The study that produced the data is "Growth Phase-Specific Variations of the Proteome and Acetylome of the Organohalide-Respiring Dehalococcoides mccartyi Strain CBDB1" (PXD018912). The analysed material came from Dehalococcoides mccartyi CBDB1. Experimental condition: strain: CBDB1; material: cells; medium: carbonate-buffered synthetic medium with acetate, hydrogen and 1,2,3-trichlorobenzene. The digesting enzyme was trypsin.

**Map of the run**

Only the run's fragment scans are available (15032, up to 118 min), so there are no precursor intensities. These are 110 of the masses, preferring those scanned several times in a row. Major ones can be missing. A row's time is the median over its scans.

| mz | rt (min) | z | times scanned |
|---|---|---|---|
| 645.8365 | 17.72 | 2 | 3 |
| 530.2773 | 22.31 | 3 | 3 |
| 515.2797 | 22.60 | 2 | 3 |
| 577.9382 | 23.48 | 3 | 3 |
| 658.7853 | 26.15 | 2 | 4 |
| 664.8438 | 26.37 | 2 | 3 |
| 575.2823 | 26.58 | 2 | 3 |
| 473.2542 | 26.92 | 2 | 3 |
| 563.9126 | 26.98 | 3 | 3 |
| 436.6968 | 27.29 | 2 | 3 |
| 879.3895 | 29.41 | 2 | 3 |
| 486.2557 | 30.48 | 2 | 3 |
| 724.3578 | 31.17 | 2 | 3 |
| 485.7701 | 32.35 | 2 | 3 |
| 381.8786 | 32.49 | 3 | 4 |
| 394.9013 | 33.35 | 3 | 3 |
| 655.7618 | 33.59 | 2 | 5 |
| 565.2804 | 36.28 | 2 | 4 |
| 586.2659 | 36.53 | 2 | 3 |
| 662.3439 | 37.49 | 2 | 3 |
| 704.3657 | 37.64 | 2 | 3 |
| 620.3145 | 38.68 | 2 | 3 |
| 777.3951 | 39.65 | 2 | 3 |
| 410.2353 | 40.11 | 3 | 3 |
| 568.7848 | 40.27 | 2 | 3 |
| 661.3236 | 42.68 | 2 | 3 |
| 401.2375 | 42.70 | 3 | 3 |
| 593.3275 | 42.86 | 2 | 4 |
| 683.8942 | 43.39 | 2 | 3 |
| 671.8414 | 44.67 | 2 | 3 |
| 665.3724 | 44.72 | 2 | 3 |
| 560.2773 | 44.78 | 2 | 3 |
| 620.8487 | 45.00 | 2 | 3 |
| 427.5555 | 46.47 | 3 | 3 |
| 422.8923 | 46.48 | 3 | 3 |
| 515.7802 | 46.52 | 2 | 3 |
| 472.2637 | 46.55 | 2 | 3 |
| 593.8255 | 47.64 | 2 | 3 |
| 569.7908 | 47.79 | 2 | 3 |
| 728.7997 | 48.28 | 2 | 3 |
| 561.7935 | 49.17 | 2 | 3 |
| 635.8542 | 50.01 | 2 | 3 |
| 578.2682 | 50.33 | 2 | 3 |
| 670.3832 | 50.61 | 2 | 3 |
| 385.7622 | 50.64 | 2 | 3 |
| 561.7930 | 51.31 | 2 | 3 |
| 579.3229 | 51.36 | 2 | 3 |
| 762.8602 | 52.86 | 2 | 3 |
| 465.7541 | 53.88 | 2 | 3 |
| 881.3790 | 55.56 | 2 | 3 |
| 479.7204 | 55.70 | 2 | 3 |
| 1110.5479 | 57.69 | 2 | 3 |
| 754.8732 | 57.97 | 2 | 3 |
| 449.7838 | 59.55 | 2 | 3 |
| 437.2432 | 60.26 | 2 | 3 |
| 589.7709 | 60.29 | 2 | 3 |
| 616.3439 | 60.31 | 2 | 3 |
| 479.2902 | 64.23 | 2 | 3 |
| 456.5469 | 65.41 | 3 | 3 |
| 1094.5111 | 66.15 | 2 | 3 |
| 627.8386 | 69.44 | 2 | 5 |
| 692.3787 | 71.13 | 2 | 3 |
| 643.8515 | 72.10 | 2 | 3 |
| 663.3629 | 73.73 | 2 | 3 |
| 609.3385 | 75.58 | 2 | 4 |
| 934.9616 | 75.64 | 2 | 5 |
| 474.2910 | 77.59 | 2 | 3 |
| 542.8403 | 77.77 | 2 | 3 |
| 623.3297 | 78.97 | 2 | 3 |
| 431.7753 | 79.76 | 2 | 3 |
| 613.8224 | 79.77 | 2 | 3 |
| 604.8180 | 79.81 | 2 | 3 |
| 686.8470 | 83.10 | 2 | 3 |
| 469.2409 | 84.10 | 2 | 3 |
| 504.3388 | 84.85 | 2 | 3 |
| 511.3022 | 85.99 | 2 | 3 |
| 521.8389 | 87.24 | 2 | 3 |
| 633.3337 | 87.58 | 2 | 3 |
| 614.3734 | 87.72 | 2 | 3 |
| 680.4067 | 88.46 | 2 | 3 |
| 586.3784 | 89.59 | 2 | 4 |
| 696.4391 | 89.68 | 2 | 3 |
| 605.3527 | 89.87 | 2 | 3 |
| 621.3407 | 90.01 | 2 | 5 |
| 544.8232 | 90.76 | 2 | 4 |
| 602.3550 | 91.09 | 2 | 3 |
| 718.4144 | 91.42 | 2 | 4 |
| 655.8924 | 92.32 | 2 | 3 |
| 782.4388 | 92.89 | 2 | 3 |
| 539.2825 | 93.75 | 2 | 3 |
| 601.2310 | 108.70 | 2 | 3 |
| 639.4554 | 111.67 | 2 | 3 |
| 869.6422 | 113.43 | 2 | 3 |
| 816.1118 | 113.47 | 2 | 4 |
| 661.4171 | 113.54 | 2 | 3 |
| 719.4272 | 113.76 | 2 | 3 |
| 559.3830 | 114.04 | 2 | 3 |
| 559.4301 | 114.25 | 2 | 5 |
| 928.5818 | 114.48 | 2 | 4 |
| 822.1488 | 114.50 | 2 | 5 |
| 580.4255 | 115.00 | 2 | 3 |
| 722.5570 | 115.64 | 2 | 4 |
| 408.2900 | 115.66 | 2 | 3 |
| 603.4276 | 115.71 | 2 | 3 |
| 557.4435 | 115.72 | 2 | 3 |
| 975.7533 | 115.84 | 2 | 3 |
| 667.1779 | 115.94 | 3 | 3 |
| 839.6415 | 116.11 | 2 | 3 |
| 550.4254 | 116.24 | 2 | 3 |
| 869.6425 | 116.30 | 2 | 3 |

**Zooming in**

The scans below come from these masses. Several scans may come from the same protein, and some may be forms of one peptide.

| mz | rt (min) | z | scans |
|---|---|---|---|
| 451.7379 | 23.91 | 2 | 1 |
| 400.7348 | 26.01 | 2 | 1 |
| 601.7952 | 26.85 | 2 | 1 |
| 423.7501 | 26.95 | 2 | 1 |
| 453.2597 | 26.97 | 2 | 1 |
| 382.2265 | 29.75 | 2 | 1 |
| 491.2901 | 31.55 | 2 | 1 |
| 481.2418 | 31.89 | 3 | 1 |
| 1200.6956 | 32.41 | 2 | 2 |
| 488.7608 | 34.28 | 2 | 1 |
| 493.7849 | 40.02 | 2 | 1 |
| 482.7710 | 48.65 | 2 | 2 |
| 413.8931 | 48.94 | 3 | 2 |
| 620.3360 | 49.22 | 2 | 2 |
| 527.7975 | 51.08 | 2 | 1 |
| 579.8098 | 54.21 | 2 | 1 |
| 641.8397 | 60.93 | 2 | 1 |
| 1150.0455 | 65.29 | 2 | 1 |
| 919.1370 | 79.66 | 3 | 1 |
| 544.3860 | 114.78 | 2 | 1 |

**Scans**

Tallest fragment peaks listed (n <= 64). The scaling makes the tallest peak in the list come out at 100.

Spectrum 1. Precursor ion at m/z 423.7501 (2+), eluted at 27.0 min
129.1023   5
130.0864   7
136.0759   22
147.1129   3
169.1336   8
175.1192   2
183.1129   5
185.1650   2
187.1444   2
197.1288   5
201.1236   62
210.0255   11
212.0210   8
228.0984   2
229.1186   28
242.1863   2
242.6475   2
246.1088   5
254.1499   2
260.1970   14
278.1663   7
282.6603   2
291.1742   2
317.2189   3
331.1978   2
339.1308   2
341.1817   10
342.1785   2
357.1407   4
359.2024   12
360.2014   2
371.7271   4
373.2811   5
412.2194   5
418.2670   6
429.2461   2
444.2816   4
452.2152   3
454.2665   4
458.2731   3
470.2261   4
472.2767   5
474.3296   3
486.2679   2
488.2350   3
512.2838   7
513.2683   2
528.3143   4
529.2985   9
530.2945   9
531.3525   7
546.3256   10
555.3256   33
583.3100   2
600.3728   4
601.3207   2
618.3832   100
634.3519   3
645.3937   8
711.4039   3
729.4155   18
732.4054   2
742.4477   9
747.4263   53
Top hit: VESGTLLK
Estimated probability: 99%
Could also be: none
Source protein: Preprotein translocase, YajC subunit (yajC, A0A916KN13)
What each peak is: 129.1023 (y1-H2O) | 130.0864 (y1-NH3) | 147.1129 (y1) | 201.1236 (a2) | 228.0984 (SGT-H2O internal) | 229.1186 (b2) | 242.1863 (y2-H2O) | 246.1088 (SGT internal) | 260.1970 (y2) | 373.2811 (y3) | 474.3296 (y4) | 531.3525 (y5) | 600.3728 (y6-H2O) | 618.3832 (y6) | 729.4155 (y7-H2O) | 747.4263 (y7)
Probable second peptide in the scan: KSVNTPVQTGIK (3+, m/z 424.58): 317.2189 (y3) | 418.2670 (y4) | 429.2461 (b4) | 530.2945 (b5) | 546.3256 (y5) | 645.3937 (y6) | 742.4477 (y7)

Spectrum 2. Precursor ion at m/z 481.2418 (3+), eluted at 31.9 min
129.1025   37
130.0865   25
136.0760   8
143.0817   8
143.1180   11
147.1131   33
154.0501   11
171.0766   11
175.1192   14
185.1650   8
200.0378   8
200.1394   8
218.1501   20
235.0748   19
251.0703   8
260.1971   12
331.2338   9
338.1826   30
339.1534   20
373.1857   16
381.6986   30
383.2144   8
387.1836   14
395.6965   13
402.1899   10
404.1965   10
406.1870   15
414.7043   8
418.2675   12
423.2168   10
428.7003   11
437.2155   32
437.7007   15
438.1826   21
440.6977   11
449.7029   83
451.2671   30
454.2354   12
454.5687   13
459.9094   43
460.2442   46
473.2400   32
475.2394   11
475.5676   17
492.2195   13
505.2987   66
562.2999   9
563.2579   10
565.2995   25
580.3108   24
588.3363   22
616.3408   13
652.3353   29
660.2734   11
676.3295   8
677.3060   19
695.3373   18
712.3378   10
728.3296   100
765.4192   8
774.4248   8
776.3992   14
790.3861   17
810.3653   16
Top hit: [Gln->pyro-Glu]-QKDHANLM[Oxidation]SSIAK
Estimated probability: 99%
Could also be: none
Source protein: Preprotein translocase, YajC subunit (yajC, A0A916KN13)
What each peak is: 129.1025 (y1-H2O) | 130.0865 (y1-NH3) | 147.1131 (y1) | 200.1394 (y2-H2O) | 218.1501 (y2) | 331.2338 (y3) | 339.1534 (b6 2+) | 383.2144 (y7 2+) | 387.1836 (b7-NH3 2+) | 395.6965 (b7 2+) | 418.2675 (y4) | 459.9094 (parent-CH4SO 3+) | 460.2442 (parent-CH4SO 3+ M+1) | 475.2394 (parent-H2O 3+) | 475.5676 (parent-NH3 3+) | 492.2195 (b4) | 505.2987 (y5) | 563.2579 (b5) | 588.3363 (y6-CH4SO) | 652.3353 (y6) | 660.2734 (b6-NH3) | 677.3060 (b6) | 765.4192 (y7) | 790.3861 (b7)

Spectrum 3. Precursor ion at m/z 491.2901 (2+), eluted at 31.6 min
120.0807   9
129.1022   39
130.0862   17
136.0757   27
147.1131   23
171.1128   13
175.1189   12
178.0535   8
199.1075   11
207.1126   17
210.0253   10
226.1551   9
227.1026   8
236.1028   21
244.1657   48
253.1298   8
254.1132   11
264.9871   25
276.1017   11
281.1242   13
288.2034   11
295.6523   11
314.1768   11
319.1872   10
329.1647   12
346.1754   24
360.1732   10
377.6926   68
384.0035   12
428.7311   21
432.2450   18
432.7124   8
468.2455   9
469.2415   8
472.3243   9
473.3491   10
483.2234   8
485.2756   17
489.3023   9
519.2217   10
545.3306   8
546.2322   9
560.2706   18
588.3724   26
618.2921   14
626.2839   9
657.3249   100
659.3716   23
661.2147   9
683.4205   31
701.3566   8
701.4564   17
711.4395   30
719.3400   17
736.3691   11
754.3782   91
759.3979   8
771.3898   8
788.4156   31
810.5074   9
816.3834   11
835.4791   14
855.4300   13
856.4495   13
Top hit: no peptide assigned
Part of the spectrum fits: LKENPTENISTPK (3+, m/z 490.93): 147.1131 (y1) | 244.1657 (y2) | 432.2450 (y4) | 485.2756 (b4) | 545.3306 (y5) | 659.3716 (y6) | 788.4156 (y7)

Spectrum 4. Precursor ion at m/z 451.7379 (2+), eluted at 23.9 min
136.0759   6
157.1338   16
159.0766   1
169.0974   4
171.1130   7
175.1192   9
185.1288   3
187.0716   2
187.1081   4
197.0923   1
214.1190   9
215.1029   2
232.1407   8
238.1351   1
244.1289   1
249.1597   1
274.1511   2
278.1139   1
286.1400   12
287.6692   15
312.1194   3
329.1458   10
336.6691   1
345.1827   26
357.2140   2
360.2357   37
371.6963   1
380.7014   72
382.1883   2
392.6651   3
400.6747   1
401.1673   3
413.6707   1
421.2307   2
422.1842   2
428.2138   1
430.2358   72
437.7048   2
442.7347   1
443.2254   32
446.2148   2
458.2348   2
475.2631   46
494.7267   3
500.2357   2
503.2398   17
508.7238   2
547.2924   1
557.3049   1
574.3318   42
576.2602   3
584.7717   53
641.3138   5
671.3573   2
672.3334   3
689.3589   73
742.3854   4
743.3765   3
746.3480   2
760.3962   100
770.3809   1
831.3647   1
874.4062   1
Top hit: [Carbamyl]-VADVDKGR
Estimated probability: 80%
Could also be: none of these [20%]
Source protein: RNA-binding protein KhpA (khpA, A0A916KLZ8), if the peptide is right
What each peak is: 159.0766 (AD-CO internal) | 175.1192 (y1) | 187.0716 (AD internal) | 187.1081 (DV-CO internal) | 214.1190 (b2) | 215.1029 (DV internal) | 232.1407 (y2) | 238.1351 (y4 2+) | 244.1289 (DK internal) | 286.1400 (ADV internal) | 287.6692 (y5 2+) | 329.1458 (b3) | 336.6691 (y6-NH3 2+) | 345.1827 (y6 2+) | 360.2357 (y3) | 371.6963 (y7-H2O 2+) | 380.7014 (y7 2+) | 401.1673 (ADVD internal) | 428.2138 (b4) | 442.7347 (parent-H2O 2+) | 443.2254 (parent-NH3 2+) | 458.2348 (y4-NH3) | 475.2631 (y4) | 557.3049 (y5-NH3) | 574.3318 (y5) | 672.3334 (y6-NH3) | 689.3589 (y6) | 742.3854 (y7-H2O) | 743.3765 (y7-NH3) | 760.3962 (y7)

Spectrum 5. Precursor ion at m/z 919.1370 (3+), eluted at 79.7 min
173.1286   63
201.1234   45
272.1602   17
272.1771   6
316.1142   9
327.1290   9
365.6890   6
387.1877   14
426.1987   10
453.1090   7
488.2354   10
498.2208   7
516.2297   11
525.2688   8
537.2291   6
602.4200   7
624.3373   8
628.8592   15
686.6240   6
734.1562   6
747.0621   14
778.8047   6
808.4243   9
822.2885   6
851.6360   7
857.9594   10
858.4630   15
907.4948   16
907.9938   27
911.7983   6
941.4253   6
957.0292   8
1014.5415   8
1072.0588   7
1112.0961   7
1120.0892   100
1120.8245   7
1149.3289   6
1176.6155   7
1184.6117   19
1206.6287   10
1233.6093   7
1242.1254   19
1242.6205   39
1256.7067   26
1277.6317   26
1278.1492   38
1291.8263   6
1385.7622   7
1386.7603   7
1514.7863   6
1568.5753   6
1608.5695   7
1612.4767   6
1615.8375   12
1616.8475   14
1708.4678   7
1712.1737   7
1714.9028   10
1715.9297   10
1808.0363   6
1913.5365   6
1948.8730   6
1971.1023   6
Top hit: SLADEPNDVVVTEEPEEEGIKLTLK at M+1
Estimated probability: 99%
Could also be: none
Source protein: RNA-binding protein KhpA (khpA, A0A916KLZ8)
What each peak is: 173.1286 (a2) | 201.1234 (b2) | 272.1602 (b3) | 316.1142 (ADE internal) | 327.1290 (PND internal) | 387.1877 (b4) | 426.1987 (PNDV internal) | 488.2354 (a5) | 498.2208 (b5-H2O) | 516.2297 (b5) | 525.2688 (PNDVV internal) | 602.4200 (y5) | 624.3373 (PNDVVV internal) | 628.8592 (y11 2+) | 808.4243 (y14 2+) | 857.9594 (y15 2+) | 858.4630 (y15 2+ M+1) | 907.4948 (y16 2+) | 907.9938 (y16 2+ M+1) | 941.4253 (b9) | 957.0292 (y17 2+) | 1014.5415 (y18 2+) | 1120.0892 (y20 2+) | 1184.6117 (y21 2+) | 1233.6093 (y22-NH3 2+) | 1242.1254 (y22 2+) | 1242.6205 (y22 2+ M+1) | 1256.7067 (y11) | 1277.6317 (y23 2+) | 1385.7622 (y12) | 1386.7603 (y12 M+1) | 1514.7863 (y13) | 1615.8375 (y14) | 1616.8475 (y14 M+1) | 1714.9028 (y15)

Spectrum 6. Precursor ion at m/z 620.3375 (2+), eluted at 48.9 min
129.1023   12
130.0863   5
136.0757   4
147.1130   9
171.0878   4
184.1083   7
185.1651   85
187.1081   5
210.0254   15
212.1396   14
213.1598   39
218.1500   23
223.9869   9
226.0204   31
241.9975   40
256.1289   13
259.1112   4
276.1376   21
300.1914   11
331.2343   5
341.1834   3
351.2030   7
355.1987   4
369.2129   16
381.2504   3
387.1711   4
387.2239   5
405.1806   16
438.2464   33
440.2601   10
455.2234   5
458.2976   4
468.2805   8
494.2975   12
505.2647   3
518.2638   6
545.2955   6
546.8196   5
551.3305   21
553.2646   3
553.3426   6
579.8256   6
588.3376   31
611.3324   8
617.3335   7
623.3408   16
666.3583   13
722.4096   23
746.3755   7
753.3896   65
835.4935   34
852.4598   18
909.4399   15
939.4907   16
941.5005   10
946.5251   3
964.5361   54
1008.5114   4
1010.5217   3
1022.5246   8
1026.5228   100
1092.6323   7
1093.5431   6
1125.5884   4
Top hit: M[Oxidation]KELVEYIAK
Estimated probability: 99%
Could also be: none
Source protein: RNA-binding protein KhpA (khpA, A0A916KLZ8)
What each peak is: 129.1023 (y1-H2O) | 130.0863 (y1-NH3) | 136.0757 (imm(Y)) | 147.1130 (y1) | 212.1396 (b2-CH4SO) | 218.1500 (y2) | 259.1112 (b2-NH3) | 276.1376 (b2) | 331.2343 (y3) | 341.1834 (b3-CH4SO) | 387.1711 (b3-H2O) | 405.1806 (b3) | 455.2234 (b7 2+) | 494.2975 (y4) | 505.2647 (LVEY internal) | 518.2638 (b4) | 546.8196 (y9 2+) | 588.3376 (parent-CH4SO 2+) | 611.3324 (parent-H2O 2+) | 617.3335 (b5) | 623.3408 (y5) | 722.4096 (y6) | 746.3755 (b6) | 835.4935 (y7) | 909.4399 (b7) | 946.5251 (y8-H2O) | 964.5361 (y8) | 1022.5246 (b8) | 1092.6323 (y9)

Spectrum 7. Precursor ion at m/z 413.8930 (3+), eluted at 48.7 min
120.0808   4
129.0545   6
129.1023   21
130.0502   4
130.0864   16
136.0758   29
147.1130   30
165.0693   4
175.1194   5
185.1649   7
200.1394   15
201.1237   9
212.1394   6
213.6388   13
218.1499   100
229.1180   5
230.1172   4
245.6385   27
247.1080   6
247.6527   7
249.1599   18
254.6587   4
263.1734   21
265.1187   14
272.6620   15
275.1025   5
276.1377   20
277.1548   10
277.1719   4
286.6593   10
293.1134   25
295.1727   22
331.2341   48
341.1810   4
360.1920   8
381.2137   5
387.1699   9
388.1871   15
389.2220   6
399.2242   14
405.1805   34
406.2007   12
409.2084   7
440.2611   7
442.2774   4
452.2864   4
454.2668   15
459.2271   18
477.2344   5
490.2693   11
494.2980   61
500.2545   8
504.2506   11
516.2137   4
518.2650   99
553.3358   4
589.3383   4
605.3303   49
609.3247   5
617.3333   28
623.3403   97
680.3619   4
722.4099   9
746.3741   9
Same neutral mass as scan 6, in a different charge state and at about the same time. The peaks in common include scan 6's b5, b6, y1, y2, y3, y4, y5 and y6.
Top hit: M[Oxidation]KELVEYIAK
Estimated probability: 99%
Could also be: none
Source protein: RNA-binding protein KhpA (khpA, A0A916KLZ8)
What each peak is: 129.1023 (y1-H2O) | 130.0864 (y1-NH3) | 136.0758 (imm(Y)) | 147.1130 (y1) | 200.1394 (y2-H2O) | 201.1237 (y2-NH3) | 212.1394 (b2-CH4SO) | 218.1499 (y2) | 229.1180 (VE internal) | 247.6527 (y4 2+) | 249.1599 (YI-CO internal) | 265.1187 (EY-CO internal) | 275.1025 (EY-H2O internal) | 276.1377 (b2) | 277.1548 (YI internal) | 293.1134 (EY internal) | 331.2341 (y3) | 341.1810 (b3-CH4SO) | 387.1699 (b3-H2O) | 388.1871 (EYI-H2O internal) | 405.1805 (b3) | 406.2007 (EYI internal) | 454.2668 (b4-CH4SO) | 477.2344 (EYIA internal) | 490.2693 (a4) | 494.2980 (y4) | 500.2545 (b4-H2O) | 518.2650 (b4) | 553.3358 (b5-CH4SO) | 589.3383 (a5) | 605.3303 (y5-H2O) | 617.3333 (b5) | 623.3403 (y5) | 722.4099 (y6) | 746.3741 (b6)

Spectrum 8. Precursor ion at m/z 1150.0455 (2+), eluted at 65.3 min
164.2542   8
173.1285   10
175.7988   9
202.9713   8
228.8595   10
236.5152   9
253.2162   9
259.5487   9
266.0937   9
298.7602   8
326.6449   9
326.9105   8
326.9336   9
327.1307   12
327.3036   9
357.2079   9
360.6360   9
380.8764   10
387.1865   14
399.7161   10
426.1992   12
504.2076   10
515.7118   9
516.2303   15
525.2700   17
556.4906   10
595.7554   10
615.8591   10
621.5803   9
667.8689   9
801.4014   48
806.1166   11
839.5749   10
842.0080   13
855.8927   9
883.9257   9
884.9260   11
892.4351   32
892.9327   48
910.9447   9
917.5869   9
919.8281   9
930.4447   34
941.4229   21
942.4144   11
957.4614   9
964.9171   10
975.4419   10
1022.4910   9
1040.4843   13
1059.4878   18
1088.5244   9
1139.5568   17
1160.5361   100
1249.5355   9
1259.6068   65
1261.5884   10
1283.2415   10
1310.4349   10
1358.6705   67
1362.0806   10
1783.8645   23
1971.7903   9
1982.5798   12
Top hit: SLADEPNDVVVTEEPEEEGIK
Estimated probability: 90%
Could also be: none
Source protein: RNA-binding protein KhpA (khpA, A0A916KLZ8)
What each peak is: 173.1285 (a2) | 327.1307 (PND internal) | 387.1865 (b4) | 426.1992 (PNDV internal) | 516.2303 (b5) | 525.2700 (PNDVV internal) | 801.4014 (y7) | 883.9257 (y16-NH3 2+) | 892.4351 (y16 2+) | 892.9327 (y16 2+ M+1) | 930.4447 (y8) | 941.4229 (b9) | 1022.4910 (b10-H2O) | 1040.4843 (b10) | 1059.4878 (y9) | 1139.5568 (b11) | 1160.5361 (y10) | 1259.6068 (y11) | 1358.6705 (y12) | 1783.8645 (y16)

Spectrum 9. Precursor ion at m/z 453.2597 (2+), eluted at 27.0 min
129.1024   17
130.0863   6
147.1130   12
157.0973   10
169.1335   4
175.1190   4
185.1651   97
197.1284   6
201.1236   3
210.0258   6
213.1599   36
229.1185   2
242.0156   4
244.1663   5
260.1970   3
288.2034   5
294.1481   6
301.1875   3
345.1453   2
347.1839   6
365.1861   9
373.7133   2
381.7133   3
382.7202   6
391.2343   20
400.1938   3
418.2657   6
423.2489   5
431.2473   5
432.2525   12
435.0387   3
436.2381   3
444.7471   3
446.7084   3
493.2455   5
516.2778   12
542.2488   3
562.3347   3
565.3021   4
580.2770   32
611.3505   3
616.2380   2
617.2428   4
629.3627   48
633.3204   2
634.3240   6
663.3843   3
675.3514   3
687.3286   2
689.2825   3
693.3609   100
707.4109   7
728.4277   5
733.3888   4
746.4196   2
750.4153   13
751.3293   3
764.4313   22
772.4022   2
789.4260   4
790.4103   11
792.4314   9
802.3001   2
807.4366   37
Top hit: LVLSQAM[Oxidation]K
Estimated probability: 99%
Could also be: none
Source protein: Formyltetrahydrofolate deformylase (purU, A0A916NVL8)
What each peak is: 129.1024 (y1-H2O) | 130.0863 (y1-NH3) | 147.1130 (y1) | 185.1651 (a2) | 201.1236 (LS internal) | 213.1599 (b2) | 294.1481 (y2) | 301.1875 (y3-CH4SO) | 347.1839 (y6 2+) | 365.1861 (y3) | 444.7471 (parent-NH3 2+) | 493.2455 (y4) | 516.2778 (y5-CH4SO) | 580.2770 (y5) | 629.3627 (y6-CH4SO) | 675.3514 (y6-H2O) | 693.3609 (y6) | 728.4277 (y7-CH4SO) | 792.4314 (y7)

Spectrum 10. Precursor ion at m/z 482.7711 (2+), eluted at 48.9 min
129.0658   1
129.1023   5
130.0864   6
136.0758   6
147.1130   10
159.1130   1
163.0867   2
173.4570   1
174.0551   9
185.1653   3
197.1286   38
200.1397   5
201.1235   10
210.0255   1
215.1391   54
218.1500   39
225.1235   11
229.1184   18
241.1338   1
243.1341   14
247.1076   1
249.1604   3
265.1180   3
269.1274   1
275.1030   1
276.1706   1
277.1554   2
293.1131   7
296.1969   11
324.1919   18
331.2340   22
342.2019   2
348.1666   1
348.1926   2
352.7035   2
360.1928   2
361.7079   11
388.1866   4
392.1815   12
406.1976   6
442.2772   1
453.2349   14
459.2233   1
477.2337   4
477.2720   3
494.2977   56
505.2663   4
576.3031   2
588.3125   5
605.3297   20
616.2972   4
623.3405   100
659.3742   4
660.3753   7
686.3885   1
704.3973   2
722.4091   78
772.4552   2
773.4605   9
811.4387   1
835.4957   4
Compared with scan 7, the neutral mass is about 275.13 Da lighter. The peaks in common include scan 7's y1, y2, y3, y4, y5 and y6. Moved by the same mass: that scan's b4 to 243.1341 (b2 here), b5 to 342.2019 (b3 here).
Top hit: ELVEYIAK
Estimated probability: 99%
Could also be: none
Source protein: RNA-binding protein KhpA (khpA, A0A916KLZ8)
What each peak is: 129.1023 (y1-H2O) | 130.0864 (y1-NH3) | 136.0758 (imm(Y)) | 147.1130 (y1) | 200.1397 (y2-H2O) | 201.1235 (y2-NH3) | 215.1391 (a2) | 218.1500 (y2) | 225.1235 (b2-H2O) | 229.1184 (VE internal) | 243.1341 (b2) | 249.1604 (YI-CO internal) | 265.1180 (EY-CO internal) | 275.1030 (EY-H2O internal) | 277.1554 (YI internal) | 293.1131 (EY internal) | 324.1919 (b3-H2O) | 331.2340 (y3) | 342.2019 (b3) | 348.1926 (YIA internal) | 352.7035 (y6-H2O 2+) | 361.7079 (y6 2+) | 388.1866 (EYI-H2O internal) | 392.1815 (VEY internal) | 406.1976 (EYI internal) | 453.2349 (b4-H2O) | 477.2337 (EYIA internal) | 477.2720 (y4-NH3) | 494.2977 (y4) | 505.2663 (LVEY internal) | 605.3297 (y5-H2O) | 616.2972 (b5-H2O) | 623.3405 (y5) | 704.3973 (y6-H2O) | 722.4091 (y6) | 835.4957 (y7)

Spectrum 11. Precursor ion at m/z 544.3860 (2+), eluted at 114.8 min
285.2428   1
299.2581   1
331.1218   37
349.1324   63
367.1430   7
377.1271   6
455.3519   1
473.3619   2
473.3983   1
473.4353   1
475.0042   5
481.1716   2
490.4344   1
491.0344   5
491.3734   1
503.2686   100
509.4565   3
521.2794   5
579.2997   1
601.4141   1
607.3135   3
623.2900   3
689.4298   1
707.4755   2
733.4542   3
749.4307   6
Top hit: no reliable match

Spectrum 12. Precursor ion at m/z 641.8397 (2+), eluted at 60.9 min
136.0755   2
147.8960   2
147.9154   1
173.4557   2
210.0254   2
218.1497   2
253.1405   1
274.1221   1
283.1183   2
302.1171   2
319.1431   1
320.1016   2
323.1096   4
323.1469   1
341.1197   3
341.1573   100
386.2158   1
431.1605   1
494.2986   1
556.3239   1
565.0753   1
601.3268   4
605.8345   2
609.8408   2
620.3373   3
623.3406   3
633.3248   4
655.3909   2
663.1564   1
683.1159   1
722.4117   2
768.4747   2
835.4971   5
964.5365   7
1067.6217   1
Against scan 6, this peptide measures about 43.00 Da heavier. The peaks in common include that scan's y2, y4, y5, y6, y7 and y8. Shifted by that mass: that scan's b2 to 319.1431.
Top hit: [Carbamyl]-M[Oxidation]KELVEYIAK
Estimated probability: 70%
Could also be: M[Oxidation]K[Carbamyl]ELVEYIAK [20%]
Source protein: RNA-binding protein KhpA (khpA, A0A916KLZ8)
What each peak is for the leading candidate: 136.0755 (imm(Y)) | 218.1497 (y2) | 302.1171 (b2-NH3) | 319.1431 (b2) | 431.1605 (b3-NH3) | 494.2986 (y4) | 609.8408 (parent-CH4SO 2+) | 623.3406 (y5) | 633.3248 (parent-NH3 2+) | 722.4117 (y6) | 835.4971 (y7) | 964.5365 (y8)

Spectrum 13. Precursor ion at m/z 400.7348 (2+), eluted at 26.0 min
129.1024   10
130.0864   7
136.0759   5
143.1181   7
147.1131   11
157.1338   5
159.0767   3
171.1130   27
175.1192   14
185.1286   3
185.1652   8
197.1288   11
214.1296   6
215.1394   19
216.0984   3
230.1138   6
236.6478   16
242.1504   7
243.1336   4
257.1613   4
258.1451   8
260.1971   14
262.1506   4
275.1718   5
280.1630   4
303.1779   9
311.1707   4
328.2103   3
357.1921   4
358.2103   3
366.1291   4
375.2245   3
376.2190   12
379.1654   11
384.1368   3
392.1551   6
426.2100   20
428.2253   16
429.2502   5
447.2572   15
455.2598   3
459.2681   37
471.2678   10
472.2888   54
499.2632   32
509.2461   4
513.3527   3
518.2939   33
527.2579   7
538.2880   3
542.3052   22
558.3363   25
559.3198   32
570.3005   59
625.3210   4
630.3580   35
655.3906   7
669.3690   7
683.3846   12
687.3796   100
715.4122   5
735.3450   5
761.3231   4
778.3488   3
Top hit: LGASPISR
Estimated probability: 99%
Could also be: none
Source protein: Transport permease protein (Dm11a5_0689, A0A142VBB2)
What each peak is: 143.1181 (a2) | 171.1130 (b2) | 175.1192 (y1) | 216.0984 (GAS internal) | 236.6478 (y4 2+) | 242.1504 (b3) | 262.1506 (y2) | 280.1630 (y5 2+) | 311.1707 (b4-H2O) | 358.2103 (y3-NH3) | 455.2598 (y4-NH3) | 472.2888 (y4) | 559.3198 (y5) | 630.3580 (y6) | 669.3690 (y7-H2O) | 687.3796 (y7)
Probable second peptide in the scan: RAEAAALAATQK (3+, m/z 400.89): 147.1131 (y1) | 275.1718 (y2) | 376.2190 (y3) | 428.2253 (b4) | 447.2572 (y4) | 499.2632 (b5) | 518.2939 (y5) | 570.3005 (b6) | 683.3846 (b7)

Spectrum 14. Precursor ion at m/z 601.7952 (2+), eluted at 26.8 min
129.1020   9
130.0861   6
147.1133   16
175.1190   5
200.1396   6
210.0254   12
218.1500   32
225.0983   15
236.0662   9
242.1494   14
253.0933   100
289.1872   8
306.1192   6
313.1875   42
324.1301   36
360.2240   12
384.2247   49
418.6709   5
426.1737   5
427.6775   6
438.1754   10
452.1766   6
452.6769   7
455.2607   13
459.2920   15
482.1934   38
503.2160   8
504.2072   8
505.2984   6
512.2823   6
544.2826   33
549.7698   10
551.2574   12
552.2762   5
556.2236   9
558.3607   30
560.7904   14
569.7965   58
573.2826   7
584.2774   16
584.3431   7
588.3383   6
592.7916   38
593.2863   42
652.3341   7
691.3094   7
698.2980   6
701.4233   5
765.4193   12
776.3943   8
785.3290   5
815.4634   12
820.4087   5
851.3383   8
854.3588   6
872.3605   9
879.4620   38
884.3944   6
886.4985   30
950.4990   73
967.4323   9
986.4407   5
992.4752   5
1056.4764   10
Compared with scan 2, this peptide measures about 239.13 Da lighter. The peaks in common include that scan's y1, y2, y5, y6 and y7. Moved by the same mass: that scan's b4 to 253.0933 (b2 here), b5 to 324.1301 (b3 here), b6 to 438.1754 (b4 here), b7 to 551.2574 (b5 here).
Top hit: DHANLM[Oxidation]SSIAK
Estimated probability: 99%
Could also be: none
Source protein: Preprotein translocase, YajC subunit (yajC, A0A916KN13)
What each peak is: 129.1020 (y1-H2O) | 130.0861 (y1-NH3) | 147.1133 (y1) | 200.1396 (y2-H2O) | 218.1500 (y2) | 225.0983 (a2) | 253.0933 (b2) | 306.1192 (b3-H2O) | 324.1301 (b3) | 427.6775 (b8-H2O 2+) | 438.1754 (b4) | 505.2984 (y5) | 512.2823 (y10-CH4SO 2+) | 544.2826 (y10 2+) | 551.2574 (b5) | 569.7965 (parent-CH4SO 2+) | 588.3383 (y6-CH4SO) | 592.7916 (parent-H2O 2+) | 593.2863 (parent-NH3 2+) | 652.3341 (y6) | 698.2980 (b6) | 701.4233 (y7-CH4SO) | 765.4193 (y7) | 785.3290 (b7) | 815.4634 (y8-CH4SO) | 872.3605 (b8) | 879.4620 (y8) | 886.4985 (y9-CH4SO) | 950.4990 (y9) | 967.4323 (b9-H2O) | 992.4752 (b10-CH4SO) | 1056.4764 (b10)

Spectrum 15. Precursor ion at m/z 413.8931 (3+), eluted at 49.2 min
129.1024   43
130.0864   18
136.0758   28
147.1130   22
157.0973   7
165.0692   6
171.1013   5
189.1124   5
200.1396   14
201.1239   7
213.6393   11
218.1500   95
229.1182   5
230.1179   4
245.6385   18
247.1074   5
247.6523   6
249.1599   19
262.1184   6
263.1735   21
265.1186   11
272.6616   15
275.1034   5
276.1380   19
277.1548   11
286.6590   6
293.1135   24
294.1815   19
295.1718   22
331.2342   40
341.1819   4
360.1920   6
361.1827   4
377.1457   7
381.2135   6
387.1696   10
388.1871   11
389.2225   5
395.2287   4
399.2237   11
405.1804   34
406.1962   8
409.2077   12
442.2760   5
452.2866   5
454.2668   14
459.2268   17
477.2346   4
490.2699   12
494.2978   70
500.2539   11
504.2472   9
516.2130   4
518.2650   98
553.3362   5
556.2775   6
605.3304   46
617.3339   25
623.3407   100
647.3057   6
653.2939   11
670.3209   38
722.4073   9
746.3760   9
The same precursor as scan 7. The peaks in common include scan 7's b6, y1, y2, y3, y4, y4 2+, y5 and y6.
Top hit: M[Oxidation]KELVEYIAK
Estimated probability: 99%
Could also be: none
Source protein: RNA-binding protein KhpA (khpA, A0A916KLZ8)
What each peak is: 129.1024 (y1-H2O) | 130.0864 (y1-NH3) | 136.0758 (imm(Y)) | 147.1130 (y1) | 200.1396 (y2-H2O) | 201.1239 (y2-NH3) | 218.1500 (y2) | 229.1182 (VE internal) | 247.6523 (y4 2+) | 249.1599 (YI-CO internal) | 265.1186 (EY-CO internal) | 275.1034 (EY-H2O internal) | 276.1380 (b2) | 277.1548 (YI internal) | 293.1135 (EY internal) | 331.2342 (y3) | 341.1819 (b3-CH4SO) | 387.1696 (b3-H2O) | 388.1871 (EYI-H2O internal) | 405.1804 (b3) | 406.1962 (EYI internal) | 454.2668 (b4-CH4SO) | 477.2346 (EYIA internal) | 490.2699 (a4) | 494.2978 (y4) | 500.2539 (b4-H2O) | 518.2650 (b4) | 553.3362 (b5-CH4SO) | 605.3304 (y5-H2O) | 617.3339 (b5) | 623.3407 (y5) | 722.4073 (y6) | 746.3760 (b6)

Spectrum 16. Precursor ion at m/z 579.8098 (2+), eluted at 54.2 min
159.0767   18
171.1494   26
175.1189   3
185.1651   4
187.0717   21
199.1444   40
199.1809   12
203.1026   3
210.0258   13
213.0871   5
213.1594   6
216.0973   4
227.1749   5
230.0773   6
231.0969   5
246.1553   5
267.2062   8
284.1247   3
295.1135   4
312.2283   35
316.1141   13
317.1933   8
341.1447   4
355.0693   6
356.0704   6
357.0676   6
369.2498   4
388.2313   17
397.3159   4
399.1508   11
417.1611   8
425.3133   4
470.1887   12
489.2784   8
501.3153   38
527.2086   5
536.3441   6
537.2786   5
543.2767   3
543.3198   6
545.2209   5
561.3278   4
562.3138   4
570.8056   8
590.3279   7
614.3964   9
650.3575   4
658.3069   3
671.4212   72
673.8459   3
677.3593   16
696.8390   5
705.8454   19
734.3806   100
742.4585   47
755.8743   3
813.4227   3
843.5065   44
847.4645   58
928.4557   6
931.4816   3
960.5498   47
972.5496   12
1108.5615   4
Top hit: DAETAGILAAAR
Estimated probability: 99%
Could also be: none
Source protein: 5'-nucleotidase SurE (surE, Q3ZXG5)
What each peak is: 159.0767 (a2) | 175.1189 (y1) | 187.0717 (b2) | 199.1809 (IL-CO internal) | 203.1026 (ET-CO internal) | 213.0871 (ET-H2O internal) | 227.1749 (IL internal) | 231.0969 (ET internal) | 246.1553 (y2) | 316.1141 (b3) | 317.1933 (y3) | 369.2498 (ILAA internal) | 388.2313 (y4) | 399.1508 (b4-H2O) | 417.1611 (b4) | 470.1887 (b5-H2O) | 501.3153 (y5) | 527.2086 (b6-H2O) | 545.2209 (b6) | 570.8056 (parent-H2O 2+) | 614.3964 (y6) | 658.3069 (b7) | 671.4212 (y7) | 742.4585 (y8) | 843.5065 (y9) | 972.5496 (y10)
Probable second peptide in the scan: VVILGSTGSIGR (2+, m/z 579.85): 199.1444 (b2) | 312.2283 (b3) | 425.3133 (b4) | 489.2784 (y5) | 590.3279 (y6) | 677.3593 (y7) | 734.3806 (y8) | 847.4645 (y9) | 960.5498 (y10)

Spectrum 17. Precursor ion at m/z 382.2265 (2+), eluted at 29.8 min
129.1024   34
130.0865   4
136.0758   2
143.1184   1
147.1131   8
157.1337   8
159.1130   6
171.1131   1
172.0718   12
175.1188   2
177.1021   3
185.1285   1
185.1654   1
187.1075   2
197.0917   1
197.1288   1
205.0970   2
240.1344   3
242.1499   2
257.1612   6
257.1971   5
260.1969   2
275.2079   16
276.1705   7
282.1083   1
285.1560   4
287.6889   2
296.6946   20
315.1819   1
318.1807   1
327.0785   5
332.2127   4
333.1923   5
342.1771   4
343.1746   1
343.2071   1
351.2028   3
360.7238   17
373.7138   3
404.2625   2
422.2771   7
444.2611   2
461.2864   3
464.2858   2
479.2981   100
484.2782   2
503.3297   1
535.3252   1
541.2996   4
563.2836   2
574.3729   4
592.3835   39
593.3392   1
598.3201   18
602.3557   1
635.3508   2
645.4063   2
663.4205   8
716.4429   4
Top hit: [Carbamyl]-GAIGFKK
Estimated probability: 90%
Could also be: none
Source protein: Preprotein translocase, YajC subunit (yajC, A0A916KN13)
What each peak is: 129.1024 (y1-H2O) | 130.0865 (y1-NH3) | 143.1184 (IG-CO internal) | 147.1131 (y1) | 157.1337 (AI-CO internal) | 171.1131 (IG internal) | 172.0718 (b2) | 177.1021 (GF-CO internal) | 185.1285 (AI internal) | 205.0970 (GF internal) | 242.1499 (AIG internal) | 257.1612 (a3) | 257.1971 (y2-H2O) | 275.2079 (y2) | 276.1705 (FK internal) | 285.1560 (b3) | 296.6946 (y5 2+) | 318.1807 (IGF internal) | 332.2127 (y6 2+) | 333.1923 (GFK internal) | 342.1771 (b4) | 373.7138 (parent-NH3 2+) | 422.2771 (y3) | 461.2864 (y4-H2O) | 479.2981 (y4) | 592.3835 (y5) | 663.4205 (y6)

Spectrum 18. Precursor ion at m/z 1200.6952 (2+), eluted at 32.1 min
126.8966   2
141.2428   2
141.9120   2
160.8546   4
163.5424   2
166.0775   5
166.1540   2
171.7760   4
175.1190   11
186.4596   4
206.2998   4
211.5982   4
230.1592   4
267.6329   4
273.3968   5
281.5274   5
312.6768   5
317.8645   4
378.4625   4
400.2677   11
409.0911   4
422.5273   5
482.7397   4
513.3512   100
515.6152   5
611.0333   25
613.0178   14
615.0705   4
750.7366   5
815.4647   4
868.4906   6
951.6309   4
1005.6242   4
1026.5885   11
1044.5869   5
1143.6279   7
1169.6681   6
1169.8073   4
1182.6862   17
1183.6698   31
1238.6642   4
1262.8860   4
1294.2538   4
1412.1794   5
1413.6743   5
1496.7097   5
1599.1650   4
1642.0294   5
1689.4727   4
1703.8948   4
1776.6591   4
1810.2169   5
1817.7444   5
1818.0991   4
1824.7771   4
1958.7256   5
Top hit: unassigned

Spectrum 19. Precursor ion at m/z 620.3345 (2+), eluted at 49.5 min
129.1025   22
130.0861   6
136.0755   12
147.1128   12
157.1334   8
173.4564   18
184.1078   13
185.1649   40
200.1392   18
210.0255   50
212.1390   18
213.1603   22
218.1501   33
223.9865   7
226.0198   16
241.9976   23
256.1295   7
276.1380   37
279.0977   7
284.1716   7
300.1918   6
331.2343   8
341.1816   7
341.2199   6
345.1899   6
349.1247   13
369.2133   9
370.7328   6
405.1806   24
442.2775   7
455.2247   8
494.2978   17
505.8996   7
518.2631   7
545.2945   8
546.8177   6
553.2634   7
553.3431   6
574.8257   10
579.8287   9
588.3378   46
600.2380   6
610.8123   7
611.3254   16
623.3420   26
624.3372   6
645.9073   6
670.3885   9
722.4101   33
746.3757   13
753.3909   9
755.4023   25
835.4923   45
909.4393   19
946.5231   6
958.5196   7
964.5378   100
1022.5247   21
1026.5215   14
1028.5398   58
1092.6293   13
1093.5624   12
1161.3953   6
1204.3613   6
The same neutral mass as scan 7, in a different charge state. The peaks in common include scan 7's b4, b6, y1, y2, y3, y4, y5 and y6.
Top hit: M[Oxidation]KELVEYIAK
Estimated probability: 99%
Could also be: none
Source protein: RNA-binding protein KhpA (khpA, A0A916KLZ8)
What each peak is: 129.1025 (y1-H2O) | 130.0861 (y1-NH3) | 136.0755 (imm(Y)) | 147.1128 (y1) | 185.1649 (LV-CO internal) | 200.1392 (y2-H2O) | 212.1390 (b2-CH4SO) | 213.1603 (LV internal) | 218.1501 (y2) | 276.1380 (b2) | 331.2343 (y3) | 341.1816 (b3-CH4SO) | 405.1806 (b3) | 455.2247 (b7 2+) | 494.2978 (y4) | 518.2631 (b4) | 546.8177 (y9 2+) | 588.3378 (parent-CH4SO 2+) | 611.3254 (parent-H2O 2+) | 623.3420 (y5) | 722.4101 (y6) | 746.3757 (b6) | 835.4923 (y7) | 909.4393 (b7) | 946.5231 (y8-H2O) | 958.5196 (b8-CH4SO) | 964.5378 (y8) | 1022.5247 (b8) | 1092.6293 (y9) | 1093.5624 (b9)

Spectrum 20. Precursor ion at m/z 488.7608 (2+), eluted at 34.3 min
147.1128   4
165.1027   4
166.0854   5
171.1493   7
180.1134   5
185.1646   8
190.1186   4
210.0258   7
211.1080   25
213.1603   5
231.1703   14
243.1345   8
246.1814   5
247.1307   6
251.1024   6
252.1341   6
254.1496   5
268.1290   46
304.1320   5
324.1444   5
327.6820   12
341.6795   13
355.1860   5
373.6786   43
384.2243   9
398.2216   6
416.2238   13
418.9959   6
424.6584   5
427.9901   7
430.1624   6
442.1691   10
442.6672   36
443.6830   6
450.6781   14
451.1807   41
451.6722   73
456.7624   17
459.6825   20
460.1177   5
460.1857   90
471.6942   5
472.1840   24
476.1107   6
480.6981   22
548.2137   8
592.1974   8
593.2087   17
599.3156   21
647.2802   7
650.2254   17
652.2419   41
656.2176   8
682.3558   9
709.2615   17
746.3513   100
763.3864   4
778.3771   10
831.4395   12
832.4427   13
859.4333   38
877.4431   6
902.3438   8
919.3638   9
Top hit: VVRDEM[Oxidation]LV
Estimated probability: 80%
Could also be: none of these [20%]
Source protein: DJ-1 family protein (cbdbA138, A0A916NYB8), if the peptide is right
What each peak is: 171.1493 (a2) | 213.1603 (y2-H2O) | 231.1703 (y2) | 373.6786 (b6 2+) | 456.7624 (parent-CH4SO 2+) | 548.2137 (RDEM[Oxidation] internal) | 599.3156 (b5) | 682.3558 (b6-CH4SO) | 746.3513 (b6) | 778.3771 (y6) | 831.4395 (a7) | 859.4333 (b7) | 877.4431 (y7)

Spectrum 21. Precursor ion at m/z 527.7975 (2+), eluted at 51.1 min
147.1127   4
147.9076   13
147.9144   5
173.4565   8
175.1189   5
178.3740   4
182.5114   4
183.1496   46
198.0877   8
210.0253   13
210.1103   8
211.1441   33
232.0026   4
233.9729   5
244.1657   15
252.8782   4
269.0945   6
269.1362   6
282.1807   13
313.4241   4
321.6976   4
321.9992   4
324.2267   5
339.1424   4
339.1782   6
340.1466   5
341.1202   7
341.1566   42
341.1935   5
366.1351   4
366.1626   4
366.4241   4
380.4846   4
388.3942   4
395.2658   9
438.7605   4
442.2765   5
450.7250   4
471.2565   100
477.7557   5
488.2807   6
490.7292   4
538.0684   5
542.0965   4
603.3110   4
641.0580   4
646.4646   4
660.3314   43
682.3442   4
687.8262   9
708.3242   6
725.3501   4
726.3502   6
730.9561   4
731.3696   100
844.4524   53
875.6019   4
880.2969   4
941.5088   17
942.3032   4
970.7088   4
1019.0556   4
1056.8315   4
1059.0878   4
Top hit: LPIAGDIAER
Estimated probability: 99%
Could also be: none
Source protein: Conserved membrane protein (cbdbA740, A0A916KME0)
What each peak is: 175.1189 (y1) | 183.1496 (a2) | 211.1441 (b2) | 282.1807 (PIA internal) | 324.2267 (b3) | 395.2658 (b4) | 471.2565 (y9 2+) | 488.2807 (y4) | 603.3110 (y5) | 660.3314 (y6) | 731.3696 (y7) | 844.4524 (y8) | 941.5088 (y9)

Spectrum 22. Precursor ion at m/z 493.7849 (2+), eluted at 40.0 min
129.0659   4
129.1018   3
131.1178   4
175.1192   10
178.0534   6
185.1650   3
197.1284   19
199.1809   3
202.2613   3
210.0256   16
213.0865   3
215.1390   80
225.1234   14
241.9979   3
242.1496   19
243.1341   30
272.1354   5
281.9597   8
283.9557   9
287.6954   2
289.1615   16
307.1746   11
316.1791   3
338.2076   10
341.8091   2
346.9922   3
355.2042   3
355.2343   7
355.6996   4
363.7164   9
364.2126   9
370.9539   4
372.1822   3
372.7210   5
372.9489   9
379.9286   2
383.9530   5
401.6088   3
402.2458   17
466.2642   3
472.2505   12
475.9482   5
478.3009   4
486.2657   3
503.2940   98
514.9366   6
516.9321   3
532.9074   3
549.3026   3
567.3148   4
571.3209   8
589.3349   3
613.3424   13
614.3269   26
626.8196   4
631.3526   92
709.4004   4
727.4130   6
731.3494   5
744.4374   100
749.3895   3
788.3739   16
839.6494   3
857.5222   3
Top hit: EILQTINR
Estimated probability: 99%
Could also be: none
Source protein: Transport permease protein (Dm11a5_0689, A0A142VBB2)
What each peak is: 175.1192 (y1) | 215.1390 (a2) | 225.1234 (b2-H2O) | 242.1496 (LQ internal) | 243.1341 (b2) | 272.1354 (y2-NH3) | 289.1615 (y2) | 307.1746 (y5-H2O 2+) | 316.1791 (y5 2+) | 338.2076 (b3-H2O) | 355.2343 (ILQ internal) | 363.7164 (y6-H2O 2+) | 364.2126 (y6-NH3 2+) | 372.7210 (y6 2+) | 402.2458 (y3) | 466.2642 (b4-H2O) | 486.2657 (y4-NH3) | 503.2940 (y4) | 567.3148 (b5-H2O) | 613.3424 (y5-H2O) | 614.3269 (y5-NH3) | 631.3526 (y5) | 727.4130 (y6-NH3) | 744.4374 (y6) | 857.5222 (y7)

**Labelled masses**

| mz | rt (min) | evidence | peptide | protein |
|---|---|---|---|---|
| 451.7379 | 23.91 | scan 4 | [Carbamyl]-VADVDKGR (uncertain) | khpA, if the peptide is right |
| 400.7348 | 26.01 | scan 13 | LGASPISR | Transport permease protein (A0A142VBB2) |
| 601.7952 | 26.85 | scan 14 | DHANLM[Oxidation]SSIAK | yajC |
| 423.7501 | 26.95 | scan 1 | VESGTLLK | yajC |
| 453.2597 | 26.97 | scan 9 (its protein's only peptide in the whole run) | LVLSQAM[Oxidation]K | purU (rests on one peptide) |
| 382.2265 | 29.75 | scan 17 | [Carbamyl]-GAIGFKK | yajC |
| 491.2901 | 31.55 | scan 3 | unlabelled | - |
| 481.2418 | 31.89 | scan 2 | [Gln->pyro-Glu]-QKDHANLM[Oxidation]SSIAK | yajC |
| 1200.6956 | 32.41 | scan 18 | unlabelled | - |
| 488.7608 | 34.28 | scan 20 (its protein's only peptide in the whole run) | VVRDEM[Oxidation]LV (uncertain) | cbdbA138, if the peptide is right (rests on one peptide) |
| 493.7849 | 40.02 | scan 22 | EILQTINR | Transport permease protein (A0A142VBB2) |
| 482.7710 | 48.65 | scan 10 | ELVEYIAK | khpA |
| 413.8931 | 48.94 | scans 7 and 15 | M[Oxidation]KELVEYIAK | khpA |
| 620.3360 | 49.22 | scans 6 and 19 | M[Oxidation]KELVEYIAK | khpA |
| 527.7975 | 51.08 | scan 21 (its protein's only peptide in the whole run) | LPIAGDIAER | cbdbA740 (rests on one peptide) |
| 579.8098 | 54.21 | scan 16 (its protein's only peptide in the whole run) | DAETAGILAAAR | surE (rests on one peptide) |
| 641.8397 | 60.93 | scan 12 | [Carbamyl]-M[Oxidation]KELVEYIAK (site uncertain) | khpA |
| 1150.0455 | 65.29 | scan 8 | SLADEPNDVVVTEEPEEEGIK | khpA |
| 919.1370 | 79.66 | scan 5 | SLADEPNDVVVTEEPEEEGIKLTLK at M+1 | khpA |
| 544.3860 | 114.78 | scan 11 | unlabelled | - |

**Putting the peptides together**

- Scans 1, 2, 14 and 17: 4 peptides of Preprotein translocase, YajC subunit (yajC, A0A916KN13). These scans cover residues 31-43, 69-76 and 80-86 of its 92 residues.
- Scans 5, 6, 7, 8, 10, 12, 15 and 19: 4 peptides of RNA-binding protein KhpA (khpA, A0A916KLZ8). These scans cover residues 1-35 of its 75 residues. Scan 4 may belong here too.
- Scans 13 and 22: 2 peptides of Transport permease protein (Dm11a5_0689, A0A142VBB2). These scans cover residues 136-143 and 202-209 of its 360 residues.